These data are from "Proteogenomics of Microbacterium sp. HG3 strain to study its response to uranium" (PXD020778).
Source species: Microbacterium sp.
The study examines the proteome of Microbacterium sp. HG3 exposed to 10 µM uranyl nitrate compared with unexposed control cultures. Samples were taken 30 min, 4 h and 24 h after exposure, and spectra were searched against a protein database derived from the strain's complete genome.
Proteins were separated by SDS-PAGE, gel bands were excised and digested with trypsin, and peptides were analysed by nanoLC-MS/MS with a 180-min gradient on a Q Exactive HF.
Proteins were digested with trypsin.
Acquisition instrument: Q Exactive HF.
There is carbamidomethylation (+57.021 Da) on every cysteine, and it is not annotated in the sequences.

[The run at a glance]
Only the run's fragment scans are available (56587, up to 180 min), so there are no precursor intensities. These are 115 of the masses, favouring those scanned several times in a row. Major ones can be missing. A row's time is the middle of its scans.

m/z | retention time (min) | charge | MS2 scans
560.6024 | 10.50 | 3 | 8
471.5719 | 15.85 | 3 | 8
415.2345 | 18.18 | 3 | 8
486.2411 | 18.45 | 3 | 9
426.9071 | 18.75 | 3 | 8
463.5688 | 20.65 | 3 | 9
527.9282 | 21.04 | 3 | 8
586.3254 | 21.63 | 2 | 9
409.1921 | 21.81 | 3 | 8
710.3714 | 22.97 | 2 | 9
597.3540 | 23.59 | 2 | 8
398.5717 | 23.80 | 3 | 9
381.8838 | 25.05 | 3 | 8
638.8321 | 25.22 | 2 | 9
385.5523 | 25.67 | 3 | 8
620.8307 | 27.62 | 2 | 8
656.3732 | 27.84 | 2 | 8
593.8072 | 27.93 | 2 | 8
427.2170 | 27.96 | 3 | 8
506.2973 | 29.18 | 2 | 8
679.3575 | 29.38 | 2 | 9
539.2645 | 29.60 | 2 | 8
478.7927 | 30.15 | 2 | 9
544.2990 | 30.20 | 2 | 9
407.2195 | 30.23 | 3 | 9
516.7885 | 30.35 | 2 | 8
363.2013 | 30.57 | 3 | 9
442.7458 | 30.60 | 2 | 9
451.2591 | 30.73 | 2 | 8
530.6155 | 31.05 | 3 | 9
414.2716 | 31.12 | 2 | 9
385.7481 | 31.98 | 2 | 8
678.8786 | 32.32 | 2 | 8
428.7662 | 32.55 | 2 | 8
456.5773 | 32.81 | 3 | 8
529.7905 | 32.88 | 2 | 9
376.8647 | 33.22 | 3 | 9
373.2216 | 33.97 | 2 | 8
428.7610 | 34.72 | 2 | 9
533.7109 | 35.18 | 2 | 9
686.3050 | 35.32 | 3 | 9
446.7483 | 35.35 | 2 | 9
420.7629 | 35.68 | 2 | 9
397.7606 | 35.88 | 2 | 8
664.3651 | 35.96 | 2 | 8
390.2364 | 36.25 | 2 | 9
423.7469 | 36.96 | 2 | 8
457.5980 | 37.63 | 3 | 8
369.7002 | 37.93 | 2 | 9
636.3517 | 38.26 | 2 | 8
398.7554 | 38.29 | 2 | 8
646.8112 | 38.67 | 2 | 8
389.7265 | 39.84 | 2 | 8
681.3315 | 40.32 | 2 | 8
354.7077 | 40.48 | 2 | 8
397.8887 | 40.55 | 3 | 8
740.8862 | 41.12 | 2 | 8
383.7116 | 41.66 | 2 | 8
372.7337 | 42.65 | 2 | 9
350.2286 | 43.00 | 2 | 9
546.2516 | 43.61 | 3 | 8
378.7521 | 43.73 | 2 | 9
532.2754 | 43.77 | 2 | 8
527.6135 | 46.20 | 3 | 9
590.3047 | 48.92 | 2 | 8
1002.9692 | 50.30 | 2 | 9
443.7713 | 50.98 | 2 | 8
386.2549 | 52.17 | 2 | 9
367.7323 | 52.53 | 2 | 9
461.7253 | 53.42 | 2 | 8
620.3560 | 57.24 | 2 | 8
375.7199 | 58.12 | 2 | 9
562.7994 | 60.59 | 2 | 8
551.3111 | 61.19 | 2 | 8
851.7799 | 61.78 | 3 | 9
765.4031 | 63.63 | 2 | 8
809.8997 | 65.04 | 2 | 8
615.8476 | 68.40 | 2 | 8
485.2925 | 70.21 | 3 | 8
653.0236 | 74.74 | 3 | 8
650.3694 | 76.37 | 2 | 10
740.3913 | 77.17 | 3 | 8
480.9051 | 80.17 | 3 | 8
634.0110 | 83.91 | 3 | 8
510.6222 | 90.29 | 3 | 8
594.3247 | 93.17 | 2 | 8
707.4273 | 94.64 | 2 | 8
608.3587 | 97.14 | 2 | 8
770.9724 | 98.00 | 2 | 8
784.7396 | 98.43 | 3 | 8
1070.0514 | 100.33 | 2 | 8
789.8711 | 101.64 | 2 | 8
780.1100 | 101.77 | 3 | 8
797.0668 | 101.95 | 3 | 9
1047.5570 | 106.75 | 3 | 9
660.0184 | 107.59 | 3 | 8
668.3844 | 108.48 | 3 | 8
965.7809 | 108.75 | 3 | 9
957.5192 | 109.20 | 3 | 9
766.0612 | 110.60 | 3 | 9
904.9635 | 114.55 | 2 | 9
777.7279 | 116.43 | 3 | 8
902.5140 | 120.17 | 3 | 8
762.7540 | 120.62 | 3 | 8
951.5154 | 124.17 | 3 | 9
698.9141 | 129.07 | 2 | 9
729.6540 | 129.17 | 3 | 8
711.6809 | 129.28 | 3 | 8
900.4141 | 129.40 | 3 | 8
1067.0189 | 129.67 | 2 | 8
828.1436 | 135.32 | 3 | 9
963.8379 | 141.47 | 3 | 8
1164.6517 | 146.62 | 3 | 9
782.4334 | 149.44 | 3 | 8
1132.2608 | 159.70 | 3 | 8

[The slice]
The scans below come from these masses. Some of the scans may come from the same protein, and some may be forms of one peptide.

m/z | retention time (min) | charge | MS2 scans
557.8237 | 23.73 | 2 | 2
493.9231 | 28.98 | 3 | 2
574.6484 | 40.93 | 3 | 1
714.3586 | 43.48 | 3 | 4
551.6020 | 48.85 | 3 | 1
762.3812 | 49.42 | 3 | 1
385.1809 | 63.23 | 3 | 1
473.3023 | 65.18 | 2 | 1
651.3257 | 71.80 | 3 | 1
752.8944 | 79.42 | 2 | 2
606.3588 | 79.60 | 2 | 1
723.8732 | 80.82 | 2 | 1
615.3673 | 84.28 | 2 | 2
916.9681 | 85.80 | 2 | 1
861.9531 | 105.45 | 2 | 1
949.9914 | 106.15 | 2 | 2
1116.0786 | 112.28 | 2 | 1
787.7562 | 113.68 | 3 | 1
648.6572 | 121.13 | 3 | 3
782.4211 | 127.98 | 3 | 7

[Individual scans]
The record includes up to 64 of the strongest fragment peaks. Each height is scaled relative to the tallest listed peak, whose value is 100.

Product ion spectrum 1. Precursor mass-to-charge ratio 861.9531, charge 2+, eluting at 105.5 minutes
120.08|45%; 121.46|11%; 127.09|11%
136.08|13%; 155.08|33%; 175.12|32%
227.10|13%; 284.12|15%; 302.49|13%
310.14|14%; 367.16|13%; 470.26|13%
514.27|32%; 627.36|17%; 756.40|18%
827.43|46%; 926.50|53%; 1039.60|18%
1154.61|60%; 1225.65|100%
Top candidate: GPETLADLVAELGPNAR (firm, 99%)
Fragment matches: y1 = 175.12, y5 = 514.27, y6 = 627.36, y7 = 756.40, y8 = 827.43, y9 = 926.50, y10 = 1039.60, y11 = 1154.61, y12 = 1225.65, b2 = 155.08, b3 = 284.12, b4-H2O = 367.16, a2 = 127.09, internal-PE = 227.10

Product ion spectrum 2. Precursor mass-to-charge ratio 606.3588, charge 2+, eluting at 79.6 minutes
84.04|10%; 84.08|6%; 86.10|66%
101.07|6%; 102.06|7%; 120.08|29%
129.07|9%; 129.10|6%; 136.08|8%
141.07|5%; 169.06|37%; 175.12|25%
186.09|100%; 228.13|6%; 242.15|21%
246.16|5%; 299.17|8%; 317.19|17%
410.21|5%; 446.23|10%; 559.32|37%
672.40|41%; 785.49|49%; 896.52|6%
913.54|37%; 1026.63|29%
Top candidate: GQLQLLLEAAR (firm, 99%)
Fragment matches: y1 = 175.12, y2 = 246.16, y3 = 317.19, y4 = 446.23, y5 = 559.32, y6 = 672.40, y7 = 785.49, y8 = 913.54, y9 = 1026.63, b2 = 186.09, b3 = 299.17, y8-NH3 = 896.52, b2-NH3 = 169.06, b4-NH3 = 410.21, internal-QL = 242.15, imm E-H2O = 84.04, imm L/I = 86.10, imm Q = 101.07, imm E = 102.06

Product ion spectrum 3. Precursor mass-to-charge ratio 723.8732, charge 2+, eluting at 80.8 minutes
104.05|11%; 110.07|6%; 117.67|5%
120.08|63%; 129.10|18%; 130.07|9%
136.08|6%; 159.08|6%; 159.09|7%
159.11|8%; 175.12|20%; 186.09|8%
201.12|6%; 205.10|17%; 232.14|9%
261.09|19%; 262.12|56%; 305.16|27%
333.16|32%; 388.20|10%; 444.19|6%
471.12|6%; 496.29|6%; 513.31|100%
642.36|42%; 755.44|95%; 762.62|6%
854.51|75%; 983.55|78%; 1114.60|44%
Top candidate: FGGAMEVLEPALGR (good, 85%); else FGGAMEVLEPGIAR (speculative, 10%)
Fragment matches, assuming the first: y1 = 175.12, y2 = 232.14, y5 = 513.31, y6 = 642.36, y7 = 755.44, y8 = 854.51, y9 = 983.55, y10 = 1114.60, b2 = 205.10, b3 = 262.12, b4 = 333.16, y5-NH3 = 496.29, a4 = 305.16, internal-GGA = 186.09, internal-ME = 261.09, imm M = 104.05, imm F = 120.08

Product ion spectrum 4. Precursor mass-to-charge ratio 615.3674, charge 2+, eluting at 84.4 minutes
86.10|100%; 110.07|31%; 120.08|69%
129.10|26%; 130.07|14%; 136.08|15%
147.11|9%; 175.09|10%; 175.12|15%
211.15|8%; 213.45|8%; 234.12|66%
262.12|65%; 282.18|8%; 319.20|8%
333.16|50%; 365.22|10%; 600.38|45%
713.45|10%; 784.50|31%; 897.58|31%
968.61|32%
Top candidate: NFALALPLATAK (firm, 99%)
Fragment matches: y1 = 147.11, y3 = 319.20, y6 = 600.38, y7 = 713.45, y8 = 784.50, y9 = 897.58, y10 = 968.61, b2 = 262.12, b3 = 333.16, y1-H2O = 129.10, a2 = 234.12, internal-LP = 211.15, internal-ALP = 282.18, imm L/I = 86.10, imm F = 120.08

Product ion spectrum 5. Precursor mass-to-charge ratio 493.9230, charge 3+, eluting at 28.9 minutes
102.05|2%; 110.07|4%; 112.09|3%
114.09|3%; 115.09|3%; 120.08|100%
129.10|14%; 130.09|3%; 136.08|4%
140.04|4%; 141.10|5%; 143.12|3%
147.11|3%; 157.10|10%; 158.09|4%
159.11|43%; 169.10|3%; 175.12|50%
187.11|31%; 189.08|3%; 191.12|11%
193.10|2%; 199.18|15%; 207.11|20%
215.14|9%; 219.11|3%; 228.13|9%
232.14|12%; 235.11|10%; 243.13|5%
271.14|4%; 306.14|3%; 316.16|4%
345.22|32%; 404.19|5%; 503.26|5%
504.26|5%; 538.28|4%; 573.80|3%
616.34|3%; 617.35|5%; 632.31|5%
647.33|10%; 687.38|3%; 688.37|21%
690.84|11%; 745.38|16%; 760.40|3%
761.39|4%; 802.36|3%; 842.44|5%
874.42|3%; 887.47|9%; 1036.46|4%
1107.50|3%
Top candidate: VSFASESGRVDAVR (good, 90%)
Fragment matches: y1 = 175.12, y3 = 345.22, y10(2+) = 538.28, y11(2+) = 573.80, y12(2+) = 647.33, y13(2+) = 690.84, b2 = 187.11, y1-NH3 = 158.09, y8-NH3 = 842.44, b2-H2O = 169.10, b3-H2O = 316.16, a2 = 159.11, internal-FA-CO = 191.12, internal-SF-CO = 207.11, internal-FA = 219.11, internal-SF = 235.11, internal-SFA = 306.14, imm E = 102.05, imm R-NH3 = 112.09, imm F = 120.08
Looks chimeric with: VGAAALVGDGR (2+), giving b2 = 157.10, b3 = 228.13, y2 = 232.14, y4 = 404.19, y5 = 503.26, y6 = 616.34, y7 = 687.38

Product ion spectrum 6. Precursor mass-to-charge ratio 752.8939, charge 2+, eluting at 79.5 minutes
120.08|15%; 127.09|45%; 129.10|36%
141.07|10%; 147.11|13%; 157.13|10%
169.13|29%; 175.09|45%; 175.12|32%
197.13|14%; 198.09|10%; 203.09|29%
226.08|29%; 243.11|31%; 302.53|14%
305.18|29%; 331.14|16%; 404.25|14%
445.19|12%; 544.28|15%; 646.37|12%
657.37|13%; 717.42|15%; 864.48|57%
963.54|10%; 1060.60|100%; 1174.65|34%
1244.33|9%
Top candidate: AMQNPVFAEIVGTK (firm, 99%)
Fragment matches: y1 = 147.11, y3 = 305.18, y4 = 404.25, y6 = 646.37, y7 = 717.42, y8 = 864.48, y9 = 963.54, y10 = 1060.60, y11 = 1174.65, b2 = 203.09, b3 = 331.14, b4 = 445.19, y1-H2O = 129.10, a2 = 175.09, internal-PV-CO = 169.13, internal-PV = 197.13, internal-QN = 243.11, internal-PVFAE = 544.28, internal-PVFAEI = 657.37, imm F = 120.08

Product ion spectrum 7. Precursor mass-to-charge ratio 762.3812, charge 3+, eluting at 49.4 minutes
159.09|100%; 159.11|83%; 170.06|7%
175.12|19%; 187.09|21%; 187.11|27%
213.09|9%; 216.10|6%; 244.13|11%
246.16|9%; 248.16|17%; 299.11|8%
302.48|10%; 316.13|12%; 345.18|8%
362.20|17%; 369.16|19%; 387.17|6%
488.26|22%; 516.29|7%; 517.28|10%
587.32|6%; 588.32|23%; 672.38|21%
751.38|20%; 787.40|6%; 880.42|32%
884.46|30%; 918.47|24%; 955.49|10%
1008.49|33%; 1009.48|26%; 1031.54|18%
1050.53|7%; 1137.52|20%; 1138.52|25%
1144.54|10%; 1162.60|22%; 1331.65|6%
Top candidate: SVGFGDTRPVAAGDAPDALAQNR (good, 90%)
Fragment matches: y1 = 175.12, y4 = 488.26, y6 = 672.38, y7 = 787.40, y8 = 884.46, y9 = 955.49, b2 = 187.11, b3 = 244.13, a2 = 159.11

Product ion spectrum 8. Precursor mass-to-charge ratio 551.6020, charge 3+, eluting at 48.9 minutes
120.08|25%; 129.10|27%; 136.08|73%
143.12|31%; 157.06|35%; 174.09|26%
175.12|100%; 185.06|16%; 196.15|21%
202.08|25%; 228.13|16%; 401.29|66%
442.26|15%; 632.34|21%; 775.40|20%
Top candidate: NSEYDLRGDSDLLR (fair, 65%)
Fragment matches: y1 = 175.12, y3 = 401.29, y7 = 775.40, b2 = 202.08, b2-NH3 = 185.06, a2 = 174.09, imm Y = 136.08

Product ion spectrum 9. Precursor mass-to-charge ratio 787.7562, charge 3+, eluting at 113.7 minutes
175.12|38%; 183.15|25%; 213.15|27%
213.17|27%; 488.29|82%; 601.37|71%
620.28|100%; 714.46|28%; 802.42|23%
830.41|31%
Top candidate: ERGYNPIM[Oxidation]IDLSELLLGGGGIK (tentative, 60%)
Fragment matches: y6 = 488.29, y7 = 601.37, y8 = 714.46, b5 = 620.28, b7 = 830.41

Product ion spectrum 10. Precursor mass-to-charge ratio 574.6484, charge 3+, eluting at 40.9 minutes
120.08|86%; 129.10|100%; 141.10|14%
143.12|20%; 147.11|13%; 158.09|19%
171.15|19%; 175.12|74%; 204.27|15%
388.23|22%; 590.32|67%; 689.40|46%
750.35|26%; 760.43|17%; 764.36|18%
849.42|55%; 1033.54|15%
Top candidate: VAHAQGADVLAVTTVGGR (good, 90%)
Fragment matches: y1 = 175.12, y4 = 388.23, y6 = 590.32, y7 = 689.40, y8 = 760.43, b8 = 750.35, b9 = 849.42, b11 = 1033.54, y1-NH3 = 158.09, a2 = 143.12

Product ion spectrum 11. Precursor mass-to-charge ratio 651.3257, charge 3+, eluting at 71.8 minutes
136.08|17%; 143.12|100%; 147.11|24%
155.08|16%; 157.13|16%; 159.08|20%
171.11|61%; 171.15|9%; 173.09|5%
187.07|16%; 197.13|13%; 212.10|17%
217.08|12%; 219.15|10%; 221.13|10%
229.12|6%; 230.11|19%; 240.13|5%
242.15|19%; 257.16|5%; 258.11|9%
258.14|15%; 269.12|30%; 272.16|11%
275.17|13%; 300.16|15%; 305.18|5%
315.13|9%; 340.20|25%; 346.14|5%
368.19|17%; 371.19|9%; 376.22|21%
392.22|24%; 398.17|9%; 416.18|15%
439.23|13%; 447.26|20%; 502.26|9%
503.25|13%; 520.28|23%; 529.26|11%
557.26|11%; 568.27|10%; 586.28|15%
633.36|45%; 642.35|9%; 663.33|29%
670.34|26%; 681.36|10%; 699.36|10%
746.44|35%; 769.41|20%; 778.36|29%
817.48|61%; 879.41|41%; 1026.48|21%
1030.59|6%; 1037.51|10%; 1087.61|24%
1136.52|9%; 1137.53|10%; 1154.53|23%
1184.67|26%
Top candidate: AVTGAGEIVGAFTDSEATQK (firm, 99%)
Fragment matches: y1 = 147.11, y2 = 275.17, y3 = 376.22, y4 = 447.26, y6 = 663.33, y7 = 778.36, y8 = 879.41, y9 = 1026.48, y11 = 1154.53, b2 = 171.11, b3 = 272.16, b7 = 586.28, b8 = 699.36, y2-H2O = 257.16, y2-NH3 = 258.14, y11-H2O = 1136.52, b6-H2O = 439.23, b7-H2O = 568.27, b8-H2O = 681.36, a2 = 143.12, internal-AT-H2O = 155.08, internal-TG = 159.08, internal-AT = 173.09, internal-GE = 187.07, internal-TQ-H2O = 212.10, internal-TD = 217.08, internal-TQ = 230.11, internal-AGE = 258.11, internal-GEI = 300.16, internal-GAGE = 315.13, internal-AGEI = 371.19, y11-H2O isotope = 1137.53

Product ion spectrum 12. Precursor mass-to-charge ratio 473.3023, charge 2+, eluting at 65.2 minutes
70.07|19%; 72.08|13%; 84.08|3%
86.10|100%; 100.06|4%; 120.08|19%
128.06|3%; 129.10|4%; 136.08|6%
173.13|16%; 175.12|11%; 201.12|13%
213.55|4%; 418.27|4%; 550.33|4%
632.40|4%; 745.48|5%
Top candidate: LSLTISALK (good, 90%)
Fragment matches: y4 = 418.27, y6 = 632.40, y7 = 745.48, b2 = 201.12, y1-H2O = 129.10, a2 = 173.13, imm K-NH3 = 84.08, imm L/I = 86.10

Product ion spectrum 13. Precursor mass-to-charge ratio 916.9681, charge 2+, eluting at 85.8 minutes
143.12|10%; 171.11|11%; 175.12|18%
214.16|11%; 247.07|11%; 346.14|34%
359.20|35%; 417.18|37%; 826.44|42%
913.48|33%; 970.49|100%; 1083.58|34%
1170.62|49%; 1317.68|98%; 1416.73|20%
Top candidate: MDVAVFSLGSPAAEVPSR (firm, 99%)
Fragment matches: y1 = 175.12, y3 = 359.20, y8 = 826.44, y9 = 913.48, y10 = 970.49, y11 = 1083.58, y12 = 1170.62, y13 = 1317.68, y14 = 1416.73, b2 = 247.07, b3 = 346.14, b4 = 417.18, internal-VA-CO = 143.12, internal-VA = 171.11

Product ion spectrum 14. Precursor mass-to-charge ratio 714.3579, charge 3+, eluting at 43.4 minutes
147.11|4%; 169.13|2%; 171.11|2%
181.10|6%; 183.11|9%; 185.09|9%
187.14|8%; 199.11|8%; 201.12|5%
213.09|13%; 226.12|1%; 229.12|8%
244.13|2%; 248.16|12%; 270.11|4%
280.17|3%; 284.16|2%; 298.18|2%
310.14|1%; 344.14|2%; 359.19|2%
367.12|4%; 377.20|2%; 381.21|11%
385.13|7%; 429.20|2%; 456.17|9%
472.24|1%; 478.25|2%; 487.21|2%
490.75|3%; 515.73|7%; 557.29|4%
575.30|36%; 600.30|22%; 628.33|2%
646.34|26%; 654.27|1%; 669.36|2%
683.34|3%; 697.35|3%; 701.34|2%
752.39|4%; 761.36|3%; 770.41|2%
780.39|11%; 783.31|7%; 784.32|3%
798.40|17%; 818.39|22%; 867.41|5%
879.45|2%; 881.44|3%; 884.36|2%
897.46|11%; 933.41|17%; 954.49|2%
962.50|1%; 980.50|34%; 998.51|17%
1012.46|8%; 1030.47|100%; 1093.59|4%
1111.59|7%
Top candidate: LDDKGAPTVTIPDGDAPTETK (firm, 99%)
Fragment matches: y1 = 147.11, y2 = 248.16, y3 = 377.20, y4 = 478.25, y5 = 575.30, y6 = 646.34, y7 = 761.36, y8 = 818.39, y9 = 933.41, y10 = 1030.47, y10(2+) = 515.73, b2 = 229.12, b3 = 344.14, b4 = 472.24, b6 = 600.30, b7 = 697.35, b8 = 798.40, b9 = 897.46, b10 = 998.51, b11 = 1111.59, y3-H2O = 359.19, y5-H2O = 557.29, y6-H2O = 628.33, y10-H2O = 1012.46, b8-H2O = 780.39, b9-H2O = 879.45, b10-H2O = 980.50, b10-H2O(2+) = 490.75, b11-H2O = 1093.59, a2 = 201.12, a7 = 669.36, internal-PT-CO = 171.11, internal-PT-H2O = 181.10, internal-PD-CO = 185.09, internal-PT = 199.11, internal-PD = 213.09, internal-GAP = 226.12, internal-DK = 244.13, internal-PDG = 270.11, internal-PTV-H2O = 280.17, internal-PTV = 298.18, internal-PDGD = 385.13, internal-PTET = 429.20, internal-PDGDA = 456.17

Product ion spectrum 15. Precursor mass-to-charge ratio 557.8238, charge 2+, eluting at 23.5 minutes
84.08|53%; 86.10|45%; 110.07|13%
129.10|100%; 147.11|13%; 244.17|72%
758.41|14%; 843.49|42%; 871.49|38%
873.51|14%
Top candidate: RVCVVSGIPK (good, 90%)
Fragment matches: y1 = 147.11, y2 = 244.17, b7 = 758.41, b8 = 871.49, y1-H2O = 129.10, a8 = 843.49, imm K-NH3 = 84.08, imm L/I = 86.10

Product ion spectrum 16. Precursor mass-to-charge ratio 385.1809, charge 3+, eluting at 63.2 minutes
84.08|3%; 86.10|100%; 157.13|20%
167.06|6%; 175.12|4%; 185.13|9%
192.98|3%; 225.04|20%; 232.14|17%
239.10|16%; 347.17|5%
Top candidate: FAEGASMLDGR (fair, 70%)
Fragment matches: y1 = 175.12, y2 = 232.14, y3 = 347.17, imm L/I = 86.10

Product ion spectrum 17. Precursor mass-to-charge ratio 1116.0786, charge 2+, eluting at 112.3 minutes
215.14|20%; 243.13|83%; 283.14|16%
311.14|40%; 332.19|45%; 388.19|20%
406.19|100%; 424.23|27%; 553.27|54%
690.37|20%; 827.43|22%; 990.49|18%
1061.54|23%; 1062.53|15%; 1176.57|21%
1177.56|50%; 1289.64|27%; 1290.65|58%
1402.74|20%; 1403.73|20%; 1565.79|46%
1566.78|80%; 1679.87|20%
Top candidate: ELYFIYLLDAYHSTGIGQK (firm, 99%)
Fragment matches: y3 = 332.19, y7 = 690.37, y8 = 827.43, y9 = 990.49, y10 = 1061.54, y11 = 1176.57, y12 = 1289.64, y13 = 1402.74, y14 = 1565.79, b2 = 243.13, b3 = 406.19, b4 = 553.27, b3-H2O = 388.19, a2 = 215.14, internal-YF-CO = 283.14, internal-YF = 311.14, y14 isotope = 1566.78

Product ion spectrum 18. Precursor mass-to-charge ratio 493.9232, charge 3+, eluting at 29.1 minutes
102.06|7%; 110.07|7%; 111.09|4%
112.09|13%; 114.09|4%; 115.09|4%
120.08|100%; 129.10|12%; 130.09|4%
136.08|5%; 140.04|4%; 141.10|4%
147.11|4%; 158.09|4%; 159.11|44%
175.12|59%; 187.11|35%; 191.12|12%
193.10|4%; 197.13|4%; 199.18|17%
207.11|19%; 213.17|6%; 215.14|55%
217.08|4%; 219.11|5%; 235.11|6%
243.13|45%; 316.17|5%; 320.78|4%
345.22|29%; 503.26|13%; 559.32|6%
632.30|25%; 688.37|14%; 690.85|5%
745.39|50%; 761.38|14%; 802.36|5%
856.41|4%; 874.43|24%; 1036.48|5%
The same precursor as scan 5 and at about the same time. The peaks in common include scan 5's b2, y1, y3 and y13(2+).
Top candidate: VSFASESGRVDAVR (good, 90%)
Fragment matches: y1 = 175.12, y3 = 345.22, y5 = 559.32, y13(2+) = 690.85, b2 = 187.11, y1-NH3 = 158.09, b3-H2O = 316.17, a2 = 159.11, internal-FA-CO = 191.12, internal-SF-CO = 207.11, internal-SE = 217.08, internal-FA = 219.11, internal-SF = 235.11, imm E = 102.06, imm R-NH3 = 112.09, imm F = 120.08

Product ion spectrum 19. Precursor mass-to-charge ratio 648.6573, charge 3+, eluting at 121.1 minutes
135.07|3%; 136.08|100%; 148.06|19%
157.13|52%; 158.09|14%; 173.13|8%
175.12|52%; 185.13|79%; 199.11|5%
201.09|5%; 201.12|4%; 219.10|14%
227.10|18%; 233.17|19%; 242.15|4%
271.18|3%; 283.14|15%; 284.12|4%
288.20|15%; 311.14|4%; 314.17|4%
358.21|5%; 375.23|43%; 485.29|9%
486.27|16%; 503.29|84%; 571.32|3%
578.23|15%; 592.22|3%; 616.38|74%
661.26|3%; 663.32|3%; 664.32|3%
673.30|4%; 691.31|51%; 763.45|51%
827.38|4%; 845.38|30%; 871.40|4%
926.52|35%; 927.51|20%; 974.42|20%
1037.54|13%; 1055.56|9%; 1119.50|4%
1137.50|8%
Top candidate: unassigned

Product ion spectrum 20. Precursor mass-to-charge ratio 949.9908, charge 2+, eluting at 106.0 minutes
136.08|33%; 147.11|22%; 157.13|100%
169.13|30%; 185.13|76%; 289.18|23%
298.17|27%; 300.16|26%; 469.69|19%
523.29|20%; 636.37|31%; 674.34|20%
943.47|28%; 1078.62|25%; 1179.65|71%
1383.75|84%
Top candidate: ALDSEGFTDTLLLAYAAK (firm, 99%)
Fragment matches: y1 = 147.11, y3 = 289.18, y5 = 523.29, y6 = 636.37, y10 = 1078.62, y11 = 1179.65, y13 = 1383.75, b2 = 185.13, b3 = 300.16, a2 = 157.13, imm Y = 136.08

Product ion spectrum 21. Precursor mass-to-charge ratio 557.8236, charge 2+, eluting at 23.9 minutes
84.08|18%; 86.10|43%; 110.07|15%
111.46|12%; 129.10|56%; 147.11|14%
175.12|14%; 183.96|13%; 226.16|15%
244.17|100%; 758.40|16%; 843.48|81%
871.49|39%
The same precursor as scan 15 and at about the same time. Shared peaks include scan 15's b7, b8, y1 and y2.
Top candidate: RVCVVSGIPK (good, 90%)
Fragment matches: y1 = 147.11, y2 = 244.17, b7 = 758.40, b8 = 871.49, y1-H2O = 129.10, y2-H2O = 226.16, a8 = 843.48, imm K-NH3 = 84.08, imm L/I = 86.10

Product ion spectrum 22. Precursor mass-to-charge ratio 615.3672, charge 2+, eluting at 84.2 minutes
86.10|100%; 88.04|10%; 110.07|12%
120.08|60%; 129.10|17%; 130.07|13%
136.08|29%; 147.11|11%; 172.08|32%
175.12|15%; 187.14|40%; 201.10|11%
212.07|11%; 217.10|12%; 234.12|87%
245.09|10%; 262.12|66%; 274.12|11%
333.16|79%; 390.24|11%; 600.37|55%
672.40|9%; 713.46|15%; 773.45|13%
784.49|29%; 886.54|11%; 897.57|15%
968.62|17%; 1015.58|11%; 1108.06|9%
Same precursor as scan 4 and at about the same time. The peaks in common include that scan's b2, b3, y1, y6, y7, y8, y9 and y10.
Top candidate: NFALALPLATAK (firm, 99%)
Fragment matches: y1 = 147.11, y4 = 390.24, y6 = 600.37, y7 = 713.46, y8 = 784.49, y9 = 897.57, y10 = 968.62, b2 = 262.12, b3 = 333.16, y1-H2O = 129.10, b2-NH3 = 245.09, a2 = 234.12, imm L/I = 86.10, imm F = 120.08

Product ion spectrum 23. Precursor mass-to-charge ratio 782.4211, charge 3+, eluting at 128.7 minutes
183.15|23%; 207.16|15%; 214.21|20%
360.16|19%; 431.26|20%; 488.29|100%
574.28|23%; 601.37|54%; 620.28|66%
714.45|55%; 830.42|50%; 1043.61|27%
Top candidate: ERGYNPIMIDLSELLLGGGGIK (good, 90%)
Fragment matches: y5 = 431.26, y6 = 488.29, y7 = 601.37, y8 = 714.45, y11 = 1043.61, b5 = 620.28, b7 = 830.42, internal-MID = 360.16

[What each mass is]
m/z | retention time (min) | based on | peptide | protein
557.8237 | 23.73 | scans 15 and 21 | RVCVVSGIPK | Sugar-binding transcriptional regulator (A0ACD4B1F1)
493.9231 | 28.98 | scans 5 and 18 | VSFASESGRVDAVR | -
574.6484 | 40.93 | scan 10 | VAHAQGADVLAVTTVGGR | -
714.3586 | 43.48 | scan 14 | LDDKGAPTVTIPDGDAPTETK | Peptidyl-prolyl cis-trans isomerase (A0AAJ5SH46)
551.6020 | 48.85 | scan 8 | NSEYDLRGDSDLLR (uncertain) | -
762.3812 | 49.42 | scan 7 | SVGFGDTRPVAAGDAPDALAQNR | -
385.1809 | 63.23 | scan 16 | FAEGASMLDGR (uncertain) | -
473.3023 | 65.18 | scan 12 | LSLTISALK | Hemolysin family protein (A0AAJ5V9T6)
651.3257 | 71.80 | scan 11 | AVTGAGEIVGAFTDSEATQK | -
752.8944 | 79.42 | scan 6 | AMQNPVFAEIVGTK | -
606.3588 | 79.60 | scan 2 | GQLQLLLEAAR | ruvB
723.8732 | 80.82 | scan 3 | FGGAMEVLEPALGR | -
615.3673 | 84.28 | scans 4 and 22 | NFALALPLATAK | Hemolysin family protein (A0AAJ5V9T6)
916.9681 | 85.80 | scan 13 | MDVAVFSLGSPAAEVPSR | Sugar-binding transcriptional regulator (A0ACD4B1F1)
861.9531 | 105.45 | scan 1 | GPETLADLVAELGPNAR | -
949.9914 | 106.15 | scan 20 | ALDSEGFTDTLLLAYAAK | -
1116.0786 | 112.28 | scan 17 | ELYFIYLLDAYHSTGIGQK | -
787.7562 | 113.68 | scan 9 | ERGYNPIM[Oxidation]IDLSELLLGGGGIK (uncertain) | -
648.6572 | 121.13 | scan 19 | not assigned | -
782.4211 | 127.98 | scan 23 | ERGYNPIMIDLSELLLGGGGIK | -

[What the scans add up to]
- Scans 4, 12 and 22: 2 peptides of Hemolysin family protein (PWF71_10455, A0AAJ5V9T6, Microbacterium maritypicum). These scans cover residues 45-53 and 125-136 of its 439 residues.
- Scans 13, 15 and 21: 2 peptides of Sugar-binding transcriptional regulator (NMQ05_09695, A0ACD4B1F1, Microbacterium maritypicum). These scans cover residues 210-227 and 285-294 of its 323 residues.